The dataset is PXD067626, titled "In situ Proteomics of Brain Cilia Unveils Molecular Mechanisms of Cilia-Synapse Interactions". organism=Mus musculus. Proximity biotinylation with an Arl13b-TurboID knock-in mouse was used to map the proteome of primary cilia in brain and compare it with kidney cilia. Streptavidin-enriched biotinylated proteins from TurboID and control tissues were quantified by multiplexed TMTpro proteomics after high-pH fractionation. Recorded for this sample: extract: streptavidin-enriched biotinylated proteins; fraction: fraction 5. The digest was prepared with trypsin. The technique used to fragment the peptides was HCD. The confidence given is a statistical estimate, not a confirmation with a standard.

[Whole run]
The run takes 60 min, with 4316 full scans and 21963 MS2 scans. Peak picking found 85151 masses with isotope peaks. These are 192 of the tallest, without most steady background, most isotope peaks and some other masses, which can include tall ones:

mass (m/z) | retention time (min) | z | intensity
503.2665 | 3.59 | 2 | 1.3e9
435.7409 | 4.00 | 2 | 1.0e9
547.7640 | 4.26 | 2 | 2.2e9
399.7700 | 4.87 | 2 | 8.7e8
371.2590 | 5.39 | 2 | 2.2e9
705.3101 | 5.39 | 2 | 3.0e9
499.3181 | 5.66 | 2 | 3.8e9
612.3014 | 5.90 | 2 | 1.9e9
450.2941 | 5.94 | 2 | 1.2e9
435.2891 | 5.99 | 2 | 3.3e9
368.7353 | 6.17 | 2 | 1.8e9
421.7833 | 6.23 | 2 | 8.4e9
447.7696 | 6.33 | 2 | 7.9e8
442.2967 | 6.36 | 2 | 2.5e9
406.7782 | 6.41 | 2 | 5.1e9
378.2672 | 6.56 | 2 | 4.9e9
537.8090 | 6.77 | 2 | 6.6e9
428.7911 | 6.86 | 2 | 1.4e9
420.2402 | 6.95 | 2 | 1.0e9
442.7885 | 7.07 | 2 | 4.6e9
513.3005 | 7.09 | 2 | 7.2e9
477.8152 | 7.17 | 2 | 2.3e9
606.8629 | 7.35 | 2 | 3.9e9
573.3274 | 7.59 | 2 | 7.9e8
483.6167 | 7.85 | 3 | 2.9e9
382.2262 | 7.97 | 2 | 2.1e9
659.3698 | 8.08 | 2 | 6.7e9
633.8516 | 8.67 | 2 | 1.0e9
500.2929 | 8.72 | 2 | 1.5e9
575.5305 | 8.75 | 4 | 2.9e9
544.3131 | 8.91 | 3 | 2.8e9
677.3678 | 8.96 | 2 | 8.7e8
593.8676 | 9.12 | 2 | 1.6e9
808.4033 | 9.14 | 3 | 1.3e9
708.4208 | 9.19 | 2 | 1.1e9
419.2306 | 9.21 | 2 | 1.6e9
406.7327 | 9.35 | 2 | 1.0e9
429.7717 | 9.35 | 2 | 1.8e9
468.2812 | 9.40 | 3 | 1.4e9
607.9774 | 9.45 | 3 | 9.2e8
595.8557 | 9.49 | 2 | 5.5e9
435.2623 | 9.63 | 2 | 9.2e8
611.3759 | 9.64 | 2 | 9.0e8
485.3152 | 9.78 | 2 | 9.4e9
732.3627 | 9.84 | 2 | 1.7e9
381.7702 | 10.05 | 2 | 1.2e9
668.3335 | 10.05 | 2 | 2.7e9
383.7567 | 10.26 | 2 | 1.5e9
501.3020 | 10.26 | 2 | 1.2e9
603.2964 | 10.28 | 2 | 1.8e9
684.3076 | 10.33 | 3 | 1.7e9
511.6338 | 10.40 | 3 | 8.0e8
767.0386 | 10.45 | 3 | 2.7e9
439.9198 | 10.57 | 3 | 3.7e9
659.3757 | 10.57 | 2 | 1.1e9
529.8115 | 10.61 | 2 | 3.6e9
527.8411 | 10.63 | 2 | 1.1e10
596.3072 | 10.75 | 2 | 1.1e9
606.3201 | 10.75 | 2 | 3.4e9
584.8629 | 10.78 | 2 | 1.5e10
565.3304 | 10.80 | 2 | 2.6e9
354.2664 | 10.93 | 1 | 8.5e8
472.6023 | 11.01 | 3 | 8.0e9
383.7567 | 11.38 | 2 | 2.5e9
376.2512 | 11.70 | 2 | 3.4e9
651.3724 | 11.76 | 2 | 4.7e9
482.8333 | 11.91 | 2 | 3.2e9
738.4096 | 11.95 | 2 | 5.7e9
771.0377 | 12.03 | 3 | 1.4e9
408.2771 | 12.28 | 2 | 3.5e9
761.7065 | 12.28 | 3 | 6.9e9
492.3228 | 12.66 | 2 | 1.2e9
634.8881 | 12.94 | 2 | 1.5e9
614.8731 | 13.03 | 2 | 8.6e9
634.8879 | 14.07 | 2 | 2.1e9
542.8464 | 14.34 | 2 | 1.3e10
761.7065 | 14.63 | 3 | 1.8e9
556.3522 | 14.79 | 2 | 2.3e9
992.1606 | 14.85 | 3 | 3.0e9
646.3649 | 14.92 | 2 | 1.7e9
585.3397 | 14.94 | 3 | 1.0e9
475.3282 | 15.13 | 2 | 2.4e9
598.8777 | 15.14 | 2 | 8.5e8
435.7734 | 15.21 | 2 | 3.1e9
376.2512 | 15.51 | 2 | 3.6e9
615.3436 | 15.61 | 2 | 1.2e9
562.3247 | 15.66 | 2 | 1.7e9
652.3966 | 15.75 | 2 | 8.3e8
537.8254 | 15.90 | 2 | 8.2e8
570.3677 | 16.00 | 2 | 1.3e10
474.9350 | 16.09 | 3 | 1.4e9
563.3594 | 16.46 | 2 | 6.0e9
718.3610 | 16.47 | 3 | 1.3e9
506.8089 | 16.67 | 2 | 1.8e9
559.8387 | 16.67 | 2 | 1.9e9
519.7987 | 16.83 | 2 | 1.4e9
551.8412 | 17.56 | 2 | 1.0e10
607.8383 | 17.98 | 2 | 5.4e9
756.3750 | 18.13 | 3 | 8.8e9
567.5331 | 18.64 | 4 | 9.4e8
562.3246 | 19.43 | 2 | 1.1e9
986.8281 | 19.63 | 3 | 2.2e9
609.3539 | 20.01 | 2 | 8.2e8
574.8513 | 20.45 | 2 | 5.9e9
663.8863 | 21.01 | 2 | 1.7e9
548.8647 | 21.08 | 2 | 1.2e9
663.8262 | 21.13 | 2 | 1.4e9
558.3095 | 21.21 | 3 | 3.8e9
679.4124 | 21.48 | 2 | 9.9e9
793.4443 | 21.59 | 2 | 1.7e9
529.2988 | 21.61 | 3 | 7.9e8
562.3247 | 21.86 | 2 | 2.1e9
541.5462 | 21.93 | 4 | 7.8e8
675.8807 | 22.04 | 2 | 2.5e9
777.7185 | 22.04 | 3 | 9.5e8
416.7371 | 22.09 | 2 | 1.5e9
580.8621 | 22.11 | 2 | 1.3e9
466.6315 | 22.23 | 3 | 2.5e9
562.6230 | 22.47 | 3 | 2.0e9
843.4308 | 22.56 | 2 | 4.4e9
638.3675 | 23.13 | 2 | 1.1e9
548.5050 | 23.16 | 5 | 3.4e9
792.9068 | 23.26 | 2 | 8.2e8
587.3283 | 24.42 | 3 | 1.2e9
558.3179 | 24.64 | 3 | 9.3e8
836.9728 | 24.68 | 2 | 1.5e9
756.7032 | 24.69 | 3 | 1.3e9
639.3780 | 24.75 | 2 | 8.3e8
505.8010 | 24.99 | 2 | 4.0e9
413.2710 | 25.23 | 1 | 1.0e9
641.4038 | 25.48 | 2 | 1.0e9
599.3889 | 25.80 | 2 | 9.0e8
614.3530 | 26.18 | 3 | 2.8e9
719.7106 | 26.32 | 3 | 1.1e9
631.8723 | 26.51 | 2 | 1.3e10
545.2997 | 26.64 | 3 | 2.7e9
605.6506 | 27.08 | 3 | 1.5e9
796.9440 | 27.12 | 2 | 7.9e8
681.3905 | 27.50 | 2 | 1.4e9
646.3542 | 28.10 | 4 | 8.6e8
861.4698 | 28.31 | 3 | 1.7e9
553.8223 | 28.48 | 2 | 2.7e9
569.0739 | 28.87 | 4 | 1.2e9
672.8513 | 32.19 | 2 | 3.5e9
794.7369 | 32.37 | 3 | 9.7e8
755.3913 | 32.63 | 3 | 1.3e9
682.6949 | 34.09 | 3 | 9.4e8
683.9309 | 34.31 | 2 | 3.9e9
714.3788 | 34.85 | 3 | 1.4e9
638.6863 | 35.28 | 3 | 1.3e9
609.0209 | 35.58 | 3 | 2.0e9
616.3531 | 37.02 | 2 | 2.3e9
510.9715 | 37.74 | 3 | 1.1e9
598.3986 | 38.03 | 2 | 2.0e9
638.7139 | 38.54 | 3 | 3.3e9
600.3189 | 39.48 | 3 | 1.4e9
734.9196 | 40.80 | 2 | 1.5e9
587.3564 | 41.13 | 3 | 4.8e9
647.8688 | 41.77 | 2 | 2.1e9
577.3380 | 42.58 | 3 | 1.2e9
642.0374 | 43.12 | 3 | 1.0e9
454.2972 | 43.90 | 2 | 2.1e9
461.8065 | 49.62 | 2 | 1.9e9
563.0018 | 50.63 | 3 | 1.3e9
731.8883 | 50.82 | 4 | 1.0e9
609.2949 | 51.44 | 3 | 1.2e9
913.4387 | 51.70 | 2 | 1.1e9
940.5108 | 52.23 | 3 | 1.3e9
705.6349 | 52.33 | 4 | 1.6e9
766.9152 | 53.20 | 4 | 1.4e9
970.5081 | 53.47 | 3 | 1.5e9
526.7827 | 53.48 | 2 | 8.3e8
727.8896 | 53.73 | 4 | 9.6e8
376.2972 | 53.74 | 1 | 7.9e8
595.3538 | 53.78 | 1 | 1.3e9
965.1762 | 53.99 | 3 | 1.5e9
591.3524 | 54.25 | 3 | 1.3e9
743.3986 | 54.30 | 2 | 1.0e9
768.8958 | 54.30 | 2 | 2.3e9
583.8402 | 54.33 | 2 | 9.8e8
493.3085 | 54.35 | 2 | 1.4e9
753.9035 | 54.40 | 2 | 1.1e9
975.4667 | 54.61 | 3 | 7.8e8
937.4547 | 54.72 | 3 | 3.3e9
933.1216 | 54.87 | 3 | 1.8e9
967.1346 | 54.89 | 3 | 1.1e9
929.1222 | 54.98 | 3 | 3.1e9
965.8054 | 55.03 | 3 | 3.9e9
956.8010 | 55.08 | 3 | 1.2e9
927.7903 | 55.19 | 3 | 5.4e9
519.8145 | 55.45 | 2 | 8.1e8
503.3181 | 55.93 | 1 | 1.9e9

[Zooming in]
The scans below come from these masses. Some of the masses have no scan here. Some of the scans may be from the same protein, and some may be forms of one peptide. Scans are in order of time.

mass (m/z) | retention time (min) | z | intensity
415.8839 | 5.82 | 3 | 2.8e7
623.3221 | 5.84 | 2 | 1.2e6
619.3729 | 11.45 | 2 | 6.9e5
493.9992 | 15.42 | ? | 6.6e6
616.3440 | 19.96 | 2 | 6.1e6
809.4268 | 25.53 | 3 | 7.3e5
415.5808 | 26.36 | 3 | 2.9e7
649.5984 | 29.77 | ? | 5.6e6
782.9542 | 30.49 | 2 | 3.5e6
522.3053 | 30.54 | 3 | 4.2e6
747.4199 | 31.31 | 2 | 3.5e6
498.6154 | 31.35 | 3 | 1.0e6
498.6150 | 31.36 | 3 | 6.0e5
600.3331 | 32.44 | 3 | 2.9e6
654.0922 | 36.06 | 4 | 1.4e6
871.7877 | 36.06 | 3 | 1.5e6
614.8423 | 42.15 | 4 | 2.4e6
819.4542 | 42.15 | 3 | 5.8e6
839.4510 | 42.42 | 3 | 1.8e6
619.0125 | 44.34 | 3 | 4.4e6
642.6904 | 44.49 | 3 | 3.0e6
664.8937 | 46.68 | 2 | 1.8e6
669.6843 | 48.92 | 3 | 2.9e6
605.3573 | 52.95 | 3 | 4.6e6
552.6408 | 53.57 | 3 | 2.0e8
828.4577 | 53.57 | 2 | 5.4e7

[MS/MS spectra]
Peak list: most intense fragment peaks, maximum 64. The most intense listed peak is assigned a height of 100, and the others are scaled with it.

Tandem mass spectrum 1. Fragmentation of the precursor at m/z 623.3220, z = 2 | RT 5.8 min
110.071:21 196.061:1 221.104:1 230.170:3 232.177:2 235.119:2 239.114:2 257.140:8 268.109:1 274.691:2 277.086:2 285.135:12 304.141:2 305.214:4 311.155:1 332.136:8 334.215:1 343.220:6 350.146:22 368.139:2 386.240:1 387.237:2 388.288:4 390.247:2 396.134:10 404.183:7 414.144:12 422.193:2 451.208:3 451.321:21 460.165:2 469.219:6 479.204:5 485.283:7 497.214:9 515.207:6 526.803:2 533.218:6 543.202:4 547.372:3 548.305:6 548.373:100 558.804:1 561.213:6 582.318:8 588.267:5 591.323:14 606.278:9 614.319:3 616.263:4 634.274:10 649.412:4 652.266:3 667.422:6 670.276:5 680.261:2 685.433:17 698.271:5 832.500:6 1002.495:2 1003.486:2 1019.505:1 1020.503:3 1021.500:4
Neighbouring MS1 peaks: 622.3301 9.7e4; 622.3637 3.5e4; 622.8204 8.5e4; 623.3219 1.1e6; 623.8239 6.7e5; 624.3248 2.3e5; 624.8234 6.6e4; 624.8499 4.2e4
Putative IDs:
* EM[Oxidation]HFHPK[TMTpro] (confidence 99%)
Source protein: Pyruvate carboxylase, mitochondrial (Pc, Q05920)
Matched peaks: y1 451.321; y2 548.373; y3 685.433; y4 832.500; y5++ 485.283; y6++ 558.804; b2 277.086; b3 414.144; b4 561.213; b5 698.271; y3-H2O 667.422; y6-CH4SO++ 526.803; b3-CH4SO 350.146; b3-H2O 396.134; b4-CH4SO 497.214; b4-H2O 543.202; b5-CH4SO 634.274; b5-H2O 680.261; a4 533.218; a5 670.276; precursor-CH4SO++ 591.323; precursor-H2O++ 614.319; internal HP 235.119; internal HF-CO 257.140; internal HF 285.135; internal HFH 422.193; H immonium 110.071; intact tag 305.214

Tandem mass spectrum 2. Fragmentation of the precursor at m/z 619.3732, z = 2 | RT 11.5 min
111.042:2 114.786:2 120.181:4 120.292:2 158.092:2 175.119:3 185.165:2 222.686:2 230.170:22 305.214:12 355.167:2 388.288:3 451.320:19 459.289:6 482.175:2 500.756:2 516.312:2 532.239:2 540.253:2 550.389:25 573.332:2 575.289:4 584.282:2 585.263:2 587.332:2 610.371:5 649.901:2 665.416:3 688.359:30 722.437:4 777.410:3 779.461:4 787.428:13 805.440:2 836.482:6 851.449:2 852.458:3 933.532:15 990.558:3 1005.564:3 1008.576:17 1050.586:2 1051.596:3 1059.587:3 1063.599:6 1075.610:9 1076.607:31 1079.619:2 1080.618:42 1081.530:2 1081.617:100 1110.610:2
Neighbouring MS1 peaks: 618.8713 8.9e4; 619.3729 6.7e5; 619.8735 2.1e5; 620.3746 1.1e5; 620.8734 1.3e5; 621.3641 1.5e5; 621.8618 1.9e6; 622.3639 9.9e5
Putative IDs:
* [TMTpro]-PGGGDVK[TMTpro] (confidence 99%)
Source protein: Microtubule-associated protein 4 (Map4, P27546)
Matched peaks: y1 451.320; y2 550.389; y3 665.416; y4 722.437; y5 779.461; y6 836.482; b2 459.289; b3 516.312; b4 573.332; b5 688.359; b6 787.428; precursor-H2O++ 610.371; intact tag 305.214

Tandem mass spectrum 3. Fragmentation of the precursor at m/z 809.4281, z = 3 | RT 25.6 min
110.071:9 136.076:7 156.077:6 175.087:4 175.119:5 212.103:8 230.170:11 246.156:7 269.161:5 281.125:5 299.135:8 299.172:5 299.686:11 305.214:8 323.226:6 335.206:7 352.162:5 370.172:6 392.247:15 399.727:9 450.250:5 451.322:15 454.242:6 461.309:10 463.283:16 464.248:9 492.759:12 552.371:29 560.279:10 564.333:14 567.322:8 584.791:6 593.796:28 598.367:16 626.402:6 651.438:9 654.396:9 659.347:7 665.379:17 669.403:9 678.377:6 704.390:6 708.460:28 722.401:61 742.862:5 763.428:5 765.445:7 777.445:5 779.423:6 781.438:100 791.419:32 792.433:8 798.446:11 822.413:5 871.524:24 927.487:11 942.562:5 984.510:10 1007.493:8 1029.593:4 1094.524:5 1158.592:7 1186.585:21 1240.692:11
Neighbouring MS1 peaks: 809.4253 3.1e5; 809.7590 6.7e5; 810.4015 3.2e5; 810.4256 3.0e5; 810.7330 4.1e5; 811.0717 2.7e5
Putative IDs:
* [TMTpro]-GVHAEEGW[Oxidation]PNSAYGVTK[TMTpro] (confidence 90%)
Source protein: Carbonyl reductase [NADPH] 1 (Cbr1, P48758)
Matched peaks: y1 451.322; y2 552.371; y3 651.438; y4 708.460; y5 871.524; y6 942.562; y7 1029.593; y9 1240.692; b2 461.309; b3 598.367; b3++ 299.686; b4 669.403; b4++ 335.206; b5 798.446; b5++ 399.727; b6 927.487; b6++ 464.248; b7 984.510; b7++ 492.759; b8 1186.585; b8++ 593.796; b11++ 742.862; b8-H2O++ 584.791; a8 1158.592; internal PN 212.103; internal PNS-H2O 281.125; internal PNS 299.135; internal PNSA 370.172; H immonium 110.071; Y immonium 136.076; intact tag 305.214

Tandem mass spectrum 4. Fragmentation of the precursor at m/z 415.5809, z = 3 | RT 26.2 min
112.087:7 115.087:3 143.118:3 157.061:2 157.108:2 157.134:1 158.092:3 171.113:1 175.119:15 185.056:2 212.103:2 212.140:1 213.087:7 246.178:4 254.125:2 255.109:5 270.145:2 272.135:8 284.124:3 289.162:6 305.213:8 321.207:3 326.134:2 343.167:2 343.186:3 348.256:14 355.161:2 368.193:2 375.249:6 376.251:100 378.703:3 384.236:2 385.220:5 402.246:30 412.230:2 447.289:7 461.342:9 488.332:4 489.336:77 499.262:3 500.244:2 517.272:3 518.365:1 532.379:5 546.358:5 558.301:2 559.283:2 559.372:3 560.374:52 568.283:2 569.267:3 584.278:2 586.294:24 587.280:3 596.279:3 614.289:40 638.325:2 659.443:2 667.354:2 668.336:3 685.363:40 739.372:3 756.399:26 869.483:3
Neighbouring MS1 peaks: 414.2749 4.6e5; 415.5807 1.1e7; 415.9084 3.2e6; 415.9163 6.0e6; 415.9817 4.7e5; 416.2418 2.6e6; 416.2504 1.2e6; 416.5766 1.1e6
Putative IDs:
* [TMTpro]-ALAVS[Dehydrated]DLNR (confidence 85%)
Source protein: Pyruvate carboxylase, mitochondrial (Pc, Q05920)
Matched peaks: y1 175.119; y2 289.162; y3 402.246; y4 517.272; y5 586.294; y6 685.363; y6++ 343.186; y7 756.399; y7++ 378.703; y8 869.483; b1 376.251; b2 489.336; b3 560.374; b4 659.443; y1-H2O 157.108; y1-NH3 158.092; y2-NH3 272.135; y3-H2O 384.236; y3-NH3 385.220; y4-H2O 499.262; y4-NH3 500.244; y5-H2O 568.283; y5-NH3 569.267; y6-H2O 667.354; y6-NH3 668.336; y7-NH3 739.372; a1 348.256; a2 461.342; a3 532.379; internal AV-CO 143.118; internal S[Dehydrated]D-CO 157.061; internal AV 171.113; internal S[Dehydrated]D 185.056; internal VS[Dehydrated]D 284.124; internal AVS[Dehydrated]D 355.161; R-NH3 immonium 112.087; intact tag 305.213

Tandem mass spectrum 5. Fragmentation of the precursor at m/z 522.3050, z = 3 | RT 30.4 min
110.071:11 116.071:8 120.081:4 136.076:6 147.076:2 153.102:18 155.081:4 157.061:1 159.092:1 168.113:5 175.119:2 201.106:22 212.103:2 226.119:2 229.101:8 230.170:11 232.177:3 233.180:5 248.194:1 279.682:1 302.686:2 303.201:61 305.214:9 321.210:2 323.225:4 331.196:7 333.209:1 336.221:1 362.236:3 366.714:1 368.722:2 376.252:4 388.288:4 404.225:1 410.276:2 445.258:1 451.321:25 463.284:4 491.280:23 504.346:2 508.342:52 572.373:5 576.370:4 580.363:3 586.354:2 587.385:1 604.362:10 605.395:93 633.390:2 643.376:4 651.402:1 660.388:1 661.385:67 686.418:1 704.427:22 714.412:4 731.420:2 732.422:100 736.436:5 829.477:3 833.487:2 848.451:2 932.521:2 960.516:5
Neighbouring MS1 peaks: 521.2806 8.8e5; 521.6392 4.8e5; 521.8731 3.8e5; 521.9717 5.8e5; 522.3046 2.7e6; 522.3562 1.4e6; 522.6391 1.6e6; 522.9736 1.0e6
Putative IDs:
* [TMTpro]-GQ[Deamidated]IGAPMPGK[TMTpro] (confidence 99%)
Source protein: Pyruvate carboxylase, mitochondrial (Pc, Q05920)
Matched peaks: y1 451.321; y2 508.342; y3 605.395; y3++ 303.201; y4 736.436; y4++ 368.722; y5 833.487; b1 362.236; b2 491.280; b3 604.362; b4 661.385; b5 732.422; b6 829.477; b7 960.516; y3-H2O 587.385; b3-H2O 586.354; b4-H2O 643.376; b5-H2O 714.412; a2 463.284; a3 576.370; a4 633.390; a5 704.427; a7 932.521; internal PG 155.081; internal PM-CO 201.106; internal GAP 226.119; internal PM 229.101; intact tag 305.214

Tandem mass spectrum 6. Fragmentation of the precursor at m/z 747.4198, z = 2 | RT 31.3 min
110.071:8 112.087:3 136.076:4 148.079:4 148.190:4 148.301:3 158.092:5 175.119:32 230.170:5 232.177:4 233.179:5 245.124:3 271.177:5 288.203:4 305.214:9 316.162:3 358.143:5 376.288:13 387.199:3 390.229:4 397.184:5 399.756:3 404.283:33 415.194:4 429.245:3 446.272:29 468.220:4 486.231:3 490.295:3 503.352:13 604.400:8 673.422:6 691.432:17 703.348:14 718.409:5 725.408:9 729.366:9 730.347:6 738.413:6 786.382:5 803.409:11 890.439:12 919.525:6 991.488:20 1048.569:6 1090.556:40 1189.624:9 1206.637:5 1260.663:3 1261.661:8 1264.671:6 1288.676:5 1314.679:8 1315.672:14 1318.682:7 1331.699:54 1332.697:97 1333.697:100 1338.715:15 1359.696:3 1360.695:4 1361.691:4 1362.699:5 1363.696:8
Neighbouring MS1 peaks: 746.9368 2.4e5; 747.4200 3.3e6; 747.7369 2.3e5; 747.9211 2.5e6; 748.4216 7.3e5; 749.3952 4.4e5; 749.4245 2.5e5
Putative IDs:
* [TMTpro]-VVTSPMEGTIR (confidence 99%)
Source protein: Pyruvate carboxylase, mitochondrial (Pc, Q05920)
Matched peaks: y1 175.119; y2 288.203; y4 446.272; y7 803.409; y8 890.439; y9 991.488; y10 1090.556; b1 404.283; b2 503.352; b3 604.400; b4 691.432; b6 919.525; b7 1048.569; b9 1206.637; y1-NH3 158.092; y2-NH3 271.177; y4-NH3 429.245; y7-NH3 786.382; b4-H2O 673.422; a1 376.288; precursor-H2O++ 738.413; internal PME 358.143; R-NH3 immonium 112.087; intact tag 305.214

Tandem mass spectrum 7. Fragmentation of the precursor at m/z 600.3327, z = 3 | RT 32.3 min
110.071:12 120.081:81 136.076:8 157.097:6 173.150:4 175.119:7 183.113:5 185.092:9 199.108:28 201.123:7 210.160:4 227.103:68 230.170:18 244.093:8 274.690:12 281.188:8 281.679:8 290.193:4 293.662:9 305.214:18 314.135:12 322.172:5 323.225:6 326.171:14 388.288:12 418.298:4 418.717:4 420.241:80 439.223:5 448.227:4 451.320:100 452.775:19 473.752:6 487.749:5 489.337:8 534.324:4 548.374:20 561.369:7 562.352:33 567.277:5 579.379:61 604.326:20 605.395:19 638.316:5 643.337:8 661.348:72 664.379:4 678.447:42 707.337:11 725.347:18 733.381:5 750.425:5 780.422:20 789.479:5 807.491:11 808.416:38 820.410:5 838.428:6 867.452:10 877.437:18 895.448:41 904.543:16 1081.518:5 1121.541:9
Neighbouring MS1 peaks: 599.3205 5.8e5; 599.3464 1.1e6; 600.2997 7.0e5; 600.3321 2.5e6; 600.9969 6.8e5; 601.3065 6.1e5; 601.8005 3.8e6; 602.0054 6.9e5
Putative IDs:
* [TMTpro]-M[Oxidation]DASIQDLGPK[TMTpro] (confidence 95%)
Source protein: TBC1 domain family member 24 (Tbc1d24, Q3UUG6)
Matched peaks: y1 451.320; y2 548.374; y2++ 274.690; y3 605.395; b2 567.277; b3 638.316; b4 725.347; b5 838.428; b7 1081.518; b4-CH4SO 661.348; b4-H2O 707.337; intact tag 305.214

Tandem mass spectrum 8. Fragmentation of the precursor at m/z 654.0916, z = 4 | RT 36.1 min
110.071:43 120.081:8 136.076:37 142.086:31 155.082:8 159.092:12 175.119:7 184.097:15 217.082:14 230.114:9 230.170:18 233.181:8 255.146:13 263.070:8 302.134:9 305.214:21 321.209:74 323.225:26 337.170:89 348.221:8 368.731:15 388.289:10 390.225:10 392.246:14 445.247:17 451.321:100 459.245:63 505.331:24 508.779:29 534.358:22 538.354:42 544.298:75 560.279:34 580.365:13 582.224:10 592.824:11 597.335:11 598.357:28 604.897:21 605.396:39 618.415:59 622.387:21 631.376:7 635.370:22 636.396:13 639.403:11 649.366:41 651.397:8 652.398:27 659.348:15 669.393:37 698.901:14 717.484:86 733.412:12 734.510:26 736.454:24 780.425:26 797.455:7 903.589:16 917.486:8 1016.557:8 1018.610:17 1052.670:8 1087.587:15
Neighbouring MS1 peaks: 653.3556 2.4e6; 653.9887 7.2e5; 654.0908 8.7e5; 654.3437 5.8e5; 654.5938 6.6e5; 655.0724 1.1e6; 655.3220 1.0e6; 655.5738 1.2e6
Putative IDs:
* [TMTpro]-FAQEHVAPLVSSM[Oxidation]DENSK[TMTpro] (confidence 99%)
Source protein: Short/branched chain specific acyl-CoA dehydrogenase, mitochondrial (Acadsb, Q9DBL1)
Matched peaks: y1 451.321; y2 538.354; y3 652.398; b4 780.425; b5 917.486; b5++ 459.245; b6 1016.557; b6++ 508.779; b7 1087.587; b7++ 544.298; b8++ 592.824; b9++ 649.366; b10++ 698.901; y3-NH3 635.370; b11-H2O++ 733.412; H immonium 110.071; F immonium 120.081; intact tag 305.214

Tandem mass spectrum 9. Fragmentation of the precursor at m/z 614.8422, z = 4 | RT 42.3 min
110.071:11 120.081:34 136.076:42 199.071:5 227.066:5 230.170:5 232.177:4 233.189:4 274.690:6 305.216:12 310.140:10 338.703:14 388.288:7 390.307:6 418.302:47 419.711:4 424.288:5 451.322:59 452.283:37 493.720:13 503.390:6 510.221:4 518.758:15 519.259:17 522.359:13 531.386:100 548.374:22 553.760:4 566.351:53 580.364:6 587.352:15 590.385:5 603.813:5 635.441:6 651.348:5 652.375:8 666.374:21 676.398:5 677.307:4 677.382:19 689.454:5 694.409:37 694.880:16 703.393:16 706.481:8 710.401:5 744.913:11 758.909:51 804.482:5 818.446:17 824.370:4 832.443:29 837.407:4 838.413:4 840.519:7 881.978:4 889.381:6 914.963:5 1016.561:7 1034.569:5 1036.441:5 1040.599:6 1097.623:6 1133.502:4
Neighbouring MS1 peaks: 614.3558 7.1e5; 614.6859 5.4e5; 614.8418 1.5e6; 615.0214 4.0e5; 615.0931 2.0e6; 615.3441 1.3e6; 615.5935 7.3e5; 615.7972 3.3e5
Putative IDs:
* [TMTpro]-LLPPDAEGPHGQFVQDK[TMTpro] (confidence 99%)
Source protein: Carbonyl reductase [NADPH] 1 (Cbr1, P48758)
Matched peaks: y1 451.322; y2 566.351; y3 694.409; y14++ 914.963; b1 418.302; b2 531.386; b5 840.519; b7 1040.599; b8 1097.623; b10++ 666.374; b11++ 694.880; b12++ 758.909; b13++ 832.443; b14++ 881.978; y3-H2O 676.398; y3-NH3 677.382; y3-H2O++ 338.703; a1 390.307; a2 503.390; internal PPD 310.140; internal PPDAE 510.221; H immonium 110.071; F immonium 120.081; intact tag 305.216

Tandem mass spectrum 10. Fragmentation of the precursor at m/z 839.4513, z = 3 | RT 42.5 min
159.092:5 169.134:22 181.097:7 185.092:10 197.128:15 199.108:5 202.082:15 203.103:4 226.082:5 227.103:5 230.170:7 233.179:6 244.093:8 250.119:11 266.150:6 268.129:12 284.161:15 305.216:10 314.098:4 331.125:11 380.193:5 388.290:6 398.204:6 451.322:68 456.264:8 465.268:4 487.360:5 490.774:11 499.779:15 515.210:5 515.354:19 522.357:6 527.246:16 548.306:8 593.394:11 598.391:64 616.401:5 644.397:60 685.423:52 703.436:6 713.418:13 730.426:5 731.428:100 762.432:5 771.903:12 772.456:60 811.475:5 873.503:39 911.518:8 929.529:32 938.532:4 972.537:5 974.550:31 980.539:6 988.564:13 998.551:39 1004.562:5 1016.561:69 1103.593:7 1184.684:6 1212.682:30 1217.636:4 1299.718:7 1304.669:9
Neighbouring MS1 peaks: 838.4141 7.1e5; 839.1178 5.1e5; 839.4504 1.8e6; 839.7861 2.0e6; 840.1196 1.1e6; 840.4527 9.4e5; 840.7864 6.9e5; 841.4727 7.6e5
Putative IDs:
* [TMTpro]-PLESPTSPVSNETTSSFK[TMTpro] (confidence 99%)
Source protein: A-kinase anchor protein 12 (Akap12, Q9WTQ5)
Matched peaks: y1 451.322; y2 598.391; y3 685.423; y4 772.456; y5 873.503; y6 974.550; y7 1103.593; y8 1217.636; y9 1304.669; b2 515.354; b3 644.397; b4 731.428; b6 929.529; b7 1016.561; b9 1212.682; b10 1299.718; b4-H2O 713.418; b6-H2O 911.518; b7-H2O 998.551; a2 487.360; a3 616.401; a4 703.436; a7 988.564; a9 1184.684; internal PV-CO 169.134; internal PT-H2O 181.097; internal SP 185.092; internal PV 197.128; internal PT 199.108; internal SN 202.082; internal TT 203.103; internal NE-H2O 226.082; internal NE 244.093; internal SPV-H2O 266.150; internal SPV 284.161; internal SNE 331.125; internal PVSN 398.204; internal PVSNE 527.246; intact tag 305.216

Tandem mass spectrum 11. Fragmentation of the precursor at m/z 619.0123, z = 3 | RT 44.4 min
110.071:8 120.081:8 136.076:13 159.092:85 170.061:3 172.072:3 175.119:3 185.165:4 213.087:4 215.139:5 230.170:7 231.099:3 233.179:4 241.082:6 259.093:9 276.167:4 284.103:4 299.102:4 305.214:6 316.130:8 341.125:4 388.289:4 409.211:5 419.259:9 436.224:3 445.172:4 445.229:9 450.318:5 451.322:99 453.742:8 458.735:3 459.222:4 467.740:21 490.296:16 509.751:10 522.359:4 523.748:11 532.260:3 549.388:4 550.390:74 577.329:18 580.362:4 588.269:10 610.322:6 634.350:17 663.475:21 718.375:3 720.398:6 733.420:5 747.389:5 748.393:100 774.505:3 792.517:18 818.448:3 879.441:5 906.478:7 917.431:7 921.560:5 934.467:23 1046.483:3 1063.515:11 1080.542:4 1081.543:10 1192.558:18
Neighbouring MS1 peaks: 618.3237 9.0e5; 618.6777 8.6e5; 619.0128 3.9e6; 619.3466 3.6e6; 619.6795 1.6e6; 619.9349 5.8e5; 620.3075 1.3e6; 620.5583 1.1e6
Putative IDs:
* [TMTpro]-NASGNWEELVK[TMTpro] (confidence 99%)
Source protein: Clathrin heavy chain 1 (Cltc, Q68FD5)
Matched peaks: y1 451.322; y2 550.390; y3 663.475; y4 792.517; y5 921.560; b1 419.259; b2 490.296; b3 577.329; b4 634.350; b5 748.393; b6 934.467; b7 1063.515; b8 1192.558; y4-H2O 774.505; b7-NH3 1046.483; a5 720.398; a6 906.478; internal GN 172.072; internal EE-CO 231.099; internal EE-H2O 241.082; internal EE 259.093; internal WE 316.130; internal WEE 445.172; W immonium 159.092; intact tag 305.214

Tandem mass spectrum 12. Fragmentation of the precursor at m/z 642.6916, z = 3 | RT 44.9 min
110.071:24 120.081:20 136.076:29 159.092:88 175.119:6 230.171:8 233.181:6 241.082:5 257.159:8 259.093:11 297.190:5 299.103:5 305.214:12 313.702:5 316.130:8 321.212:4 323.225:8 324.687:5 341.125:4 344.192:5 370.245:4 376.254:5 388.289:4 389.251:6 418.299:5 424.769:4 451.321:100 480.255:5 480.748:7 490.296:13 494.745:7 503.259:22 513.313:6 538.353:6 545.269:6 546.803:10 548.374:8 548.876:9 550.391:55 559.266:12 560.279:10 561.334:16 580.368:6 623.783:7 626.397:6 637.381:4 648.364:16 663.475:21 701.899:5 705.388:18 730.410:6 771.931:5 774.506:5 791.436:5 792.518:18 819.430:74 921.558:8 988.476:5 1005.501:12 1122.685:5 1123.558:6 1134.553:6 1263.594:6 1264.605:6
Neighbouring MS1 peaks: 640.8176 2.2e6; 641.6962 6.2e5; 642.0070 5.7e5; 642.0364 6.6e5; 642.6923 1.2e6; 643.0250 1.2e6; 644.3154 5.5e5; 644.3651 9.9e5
Compared with scan 11, this peptide measures about 71.04 Da heavier. The peaks in common include that scan's y1, y2, y3, y4 and y5. Moved by the same mass: scan 11's b1 to 490.296 (b2 here), b2 to 561.334 (b3 here), b3 to 648.364 (b4 here), b4 to 705.388 (b5 here), b5 to 819.430 (b6 here).
Putative IDs:
* [TMTpro]-ANASGNWEELVK[TMTpro] (confidence 99%)
Source protein: Clathrin heavy chain 1 (Cltc, Q68FD5)
Matched peaks: y1 451.321; y2 550.391; y3 663.475; y4 792.518; y5 921.558; b1 376.254; b2 490.296; b3 561.334; b4 648.364; b5 705.388; b6 819.430; b7 1005.501; b8 1134.553; b9 1263.594; y4-H2O 774.506; b7-NH3 988.476; a6 791.436; internal EE-H2O 241.082; internal EE 259.093; internal WE 316.130; W immonium 159.092; intact tag 305.214; b9 isotope 1264.605

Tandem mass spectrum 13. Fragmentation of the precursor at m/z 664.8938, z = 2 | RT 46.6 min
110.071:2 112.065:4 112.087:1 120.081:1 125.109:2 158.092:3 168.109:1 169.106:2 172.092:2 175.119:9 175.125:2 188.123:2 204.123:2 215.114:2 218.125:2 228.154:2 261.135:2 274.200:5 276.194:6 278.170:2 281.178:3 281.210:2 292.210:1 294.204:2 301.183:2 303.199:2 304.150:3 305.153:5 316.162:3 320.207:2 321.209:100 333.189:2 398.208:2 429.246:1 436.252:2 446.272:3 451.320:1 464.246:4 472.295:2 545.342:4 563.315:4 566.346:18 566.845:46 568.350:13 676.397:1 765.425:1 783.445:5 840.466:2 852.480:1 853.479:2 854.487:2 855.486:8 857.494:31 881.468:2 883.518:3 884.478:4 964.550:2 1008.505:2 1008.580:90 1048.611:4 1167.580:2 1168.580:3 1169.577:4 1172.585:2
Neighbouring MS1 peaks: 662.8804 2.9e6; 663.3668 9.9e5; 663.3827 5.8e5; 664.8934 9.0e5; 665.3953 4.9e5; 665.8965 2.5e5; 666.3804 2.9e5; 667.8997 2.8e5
Putative IDs: unidentified

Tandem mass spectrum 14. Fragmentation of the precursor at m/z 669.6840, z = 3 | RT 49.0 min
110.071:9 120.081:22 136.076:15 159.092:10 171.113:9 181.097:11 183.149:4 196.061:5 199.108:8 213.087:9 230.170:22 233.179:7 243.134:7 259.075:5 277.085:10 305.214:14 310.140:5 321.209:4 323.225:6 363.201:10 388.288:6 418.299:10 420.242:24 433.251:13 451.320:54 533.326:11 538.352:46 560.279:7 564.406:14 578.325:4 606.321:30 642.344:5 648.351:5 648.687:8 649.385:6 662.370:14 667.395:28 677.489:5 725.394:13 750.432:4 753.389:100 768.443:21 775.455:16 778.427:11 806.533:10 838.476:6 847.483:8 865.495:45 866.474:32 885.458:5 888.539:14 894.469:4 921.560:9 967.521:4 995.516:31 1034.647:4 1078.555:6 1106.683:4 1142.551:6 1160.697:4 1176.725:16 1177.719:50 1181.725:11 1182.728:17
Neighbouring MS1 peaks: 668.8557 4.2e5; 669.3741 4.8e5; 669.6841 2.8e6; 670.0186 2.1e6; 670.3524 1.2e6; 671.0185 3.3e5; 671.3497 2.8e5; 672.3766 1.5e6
Putative IDs:
* [TMTpro]-DWFIEM[Oxidation]PTESK[TMTpro] (confidence 99%)
Source protein: Microtubule-associated protein 2 (Map2, P20357)
Matched peaks: y1 451.320; y2 538.352; y3 667.395; y4 768.443; y5 865.495; y5++ 433.251; b1 420.242; b2 606.321; b3 753.389; b4 866.474; b5 995.516; b6 1142.551; y3-H2O 649.385; y4-H2O 750.432; y5-H2O 847.483; b6-CH4SO 1078.555; a2 578.325; a3 725.394; a4 838.476; a5 967.521; precursor-CH4SO+++ 648.351; internal PT-CO 171.113; internal PT-H2O 181.097; internal PT 199.108; internal IE 243.134; internal EM[Oxidation]-H2O 259.075; internal EM[Oxidation] 277.085; F immonium 120.081; W immonium 159.092; intact tag 305.214; precursor-CH4SO+++ isotope 648.687

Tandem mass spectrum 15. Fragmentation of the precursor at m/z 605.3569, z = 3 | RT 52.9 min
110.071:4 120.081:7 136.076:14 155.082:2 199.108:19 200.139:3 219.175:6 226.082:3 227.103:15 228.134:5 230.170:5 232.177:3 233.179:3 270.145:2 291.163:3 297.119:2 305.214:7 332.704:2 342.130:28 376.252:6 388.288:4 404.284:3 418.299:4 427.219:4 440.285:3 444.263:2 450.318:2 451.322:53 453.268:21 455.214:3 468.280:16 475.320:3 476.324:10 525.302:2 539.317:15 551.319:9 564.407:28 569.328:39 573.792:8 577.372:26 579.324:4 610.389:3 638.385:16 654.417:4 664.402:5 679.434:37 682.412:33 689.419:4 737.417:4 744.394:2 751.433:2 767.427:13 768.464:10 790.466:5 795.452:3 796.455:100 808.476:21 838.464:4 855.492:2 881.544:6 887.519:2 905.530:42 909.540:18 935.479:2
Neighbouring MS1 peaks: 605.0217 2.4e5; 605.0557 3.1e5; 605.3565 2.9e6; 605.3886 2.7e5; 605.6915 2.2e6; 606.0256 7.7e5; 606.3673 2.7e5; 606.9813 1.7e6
Putative IDs:
* [TMTpro]-YTINIPEDLK[TMTpro] (confidence 99%)
Source protein: Cytoplasmic aconitate hydratase (Aco1, P28271)
Matched peaks: y1 451.322; y2 564.407; y3 679.434; y4 808.476; y5 905.530; y5++ 453.268; b1 468.280; b2 569.328; b3 682.412; b4 796.455; b5 909.540; y4-H2O 790.466; y5-H2O 887.519; y5-H2O++ 444.263; b2-H2O 551.319; b3-H2O 664.402; a1 440.285; a3 654.417; a4 768.464; a5 881.544; internal PE-CO 199.108; internal IN-CO 200.139; internal PE 227.103; internal IN 228.134; internal PED 342.130; internal IPED 455.214; Y immonium 136.076; intact tag 305.214

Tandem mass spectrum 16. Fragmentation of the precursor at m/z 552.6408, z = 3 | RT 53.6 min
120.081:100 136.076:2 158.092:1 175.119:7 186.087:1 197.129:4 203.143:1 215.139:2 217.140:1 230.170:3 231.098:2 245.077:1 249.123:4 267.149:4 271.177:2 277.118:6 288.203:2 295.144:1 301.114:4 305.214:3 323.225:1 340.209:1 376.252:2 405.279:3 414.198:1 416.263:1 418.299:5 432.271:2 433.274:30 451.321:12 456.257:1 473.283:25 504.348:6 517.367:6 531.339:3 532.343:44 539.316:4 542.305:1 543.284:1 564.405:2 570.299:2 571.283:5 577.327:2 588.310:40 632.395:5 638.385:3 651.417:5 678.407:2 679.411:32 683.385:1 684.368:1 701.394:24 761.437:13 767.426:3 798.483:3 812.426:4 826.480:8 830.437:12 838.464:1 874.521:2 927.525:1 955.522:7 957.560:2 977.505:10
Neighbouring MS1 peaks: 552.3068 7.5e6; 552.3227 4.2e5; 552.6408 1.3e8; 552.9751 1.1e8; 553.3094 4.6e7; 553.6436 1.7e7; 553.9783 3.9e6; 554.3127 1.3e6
Putative IDs:
* [TMTpro]-QVFFELN[Deamidated]GQLR (confidence 99%)
Source protein: Pyruvate carboxylase, mitochondrial (Pc, Q05920)
Matched peaks: y1 175.119; y2 288.203; y3 416.263; y4 473.283; y5 588.310; y6 701.394; y7 830.437; y8 977.505; b1 433.274; b2 532.343; b3 679.411; b4 826.480; b5 955.522; y1-NH3 158.092; y2-NH3 271.177; y4-NH3 456.257; y5-NH3 571.283; y6-NH3 684.368; y7-H2O 812.426; a1 405.279; a2 504.348; a3 651.417; a4 798.483; a5 927.525; internal GQ 186.087; internal FE-CO 249.123; internal FF-CO 267.149; internal FE 277.118; internal FF 295.144; internal N[Deamidated]GQ 301.114; internal LN[Deamidated]GQ 414.198; F immonium 120.081; intact tag 305.214

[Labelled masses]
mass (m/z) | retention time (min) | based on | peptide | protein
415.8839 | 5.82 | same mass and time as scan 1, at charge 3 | EM[Oxidation]HFHPK[TMTpro] | Pc
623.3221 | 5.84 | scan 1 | EM[Oxidation]HFHPK[TMTpro] | Pc
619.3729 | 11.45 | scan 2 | [TMTpro]-PGGGDVK[TMTpro] | Map4
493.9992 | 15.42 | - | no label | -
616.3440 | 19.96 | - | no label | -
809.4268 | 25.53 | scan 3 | [TMTpro]-GVHAEEGW[Oxidation]PNSAYGVTK[TMTpro] | Cbr1
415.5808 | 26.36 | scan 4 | [TMTpro]-ALAVS[Dehydrated]DLNR | Pc
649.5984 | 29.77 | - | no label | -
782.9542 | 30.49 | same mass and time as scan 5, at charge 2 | [TMTpro]-GQ[Deamidated]IGAPMPGK[TMTpro] | Pc
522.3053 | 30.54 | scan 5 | [TMTpro]-GQ[Deamidated]IGAPMPGK[TMTpro] | Pc
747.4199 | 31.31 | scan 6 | [TMTpro]-VVTSPMEGTIR | Pc
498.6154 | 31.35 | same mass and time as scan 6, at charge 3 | [TMTpro]-VVTSPMEGTIR | Pc
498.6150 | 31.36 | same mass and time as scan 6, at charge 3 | [TMTpro]-VVTSPMEGTIR | Pc
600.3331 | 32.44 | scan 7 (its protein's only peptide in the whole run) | [TMTpro]-M[Oxidation]DASIQDLGPK[TMTpro] | Tbc1d24 (rests on one peptide)
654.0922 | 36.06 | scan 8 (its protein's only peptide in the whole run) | [TMTpro]-FAQEHVAPLVSSM[Oxidation]DENSK[TMTpro] | Acadsb (rests on one peptide)
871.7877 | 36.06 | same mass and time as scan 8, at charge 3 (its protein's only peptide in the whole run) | [TMTpro]-FAQEHVAPLVSSM[Oxidation]DENSK[TMTpro] | Acadsb (rests on one peptide)
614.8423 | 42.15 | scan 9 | [TMTpro]-LLPPDAEGPHGQFVQDK[TMTpro] | Cbr1
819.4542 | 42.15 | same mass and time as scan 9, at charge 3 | [TMTpro]-LLPPDAEGPHGQFVQDK[TMTpro] | Cbr1
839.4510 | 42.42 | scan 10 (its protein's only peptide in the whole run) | [TMTpro]-PLESPTSPVSNETTSSFK[TMTpro] | Akap12 (rests on one peptide)
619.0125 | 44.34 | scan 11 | [TMTpro]-NASGNWEELVK[TMTpro] | Cltc
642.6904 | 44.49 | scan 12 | [TMTpro]-ANASGNWEELVK[TMTpro] | Cltc
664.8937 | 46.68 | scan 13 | no label | -
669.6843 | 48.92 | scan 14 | [TMTpro]-DWFIEM[Oxidation]PTESK[TMTpro] | Map2
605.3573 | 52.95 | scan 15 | [TMTpro]-YTINIPEDLK[TMTpro] | Aco1
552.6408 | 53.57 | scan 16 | [TMTpro]-QVFFELN[Deamidated]GQLR | Pc
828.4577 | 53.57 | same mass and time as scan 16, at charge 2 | [TMTpro]-QVFFELN[Deamidated]GQLR | Pc

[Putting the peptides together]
- Scans 1, 4, 5, 6 and 16: 5 peptides of Pyruvate carboxylase, mitochondrial (Pc, Q05920). These scans cover residues 1062-1070, 1075-1085, 1097-1103, 1110-1119 and 1148-1158 of its 1178 residues.
- Scans 3 and 9: 2 peptides of Carbonyl reductase [NADPH] 1 (Cbr1, P48758). These scans cover residues 182-198 and 256-272 of its 277 residues.
- Scans 11 and 12: 2 peptides of Clathrin heavy chain 1 (Cltc, Q68FD5). These scans cover residues 1144-1155 of its 1675 residues.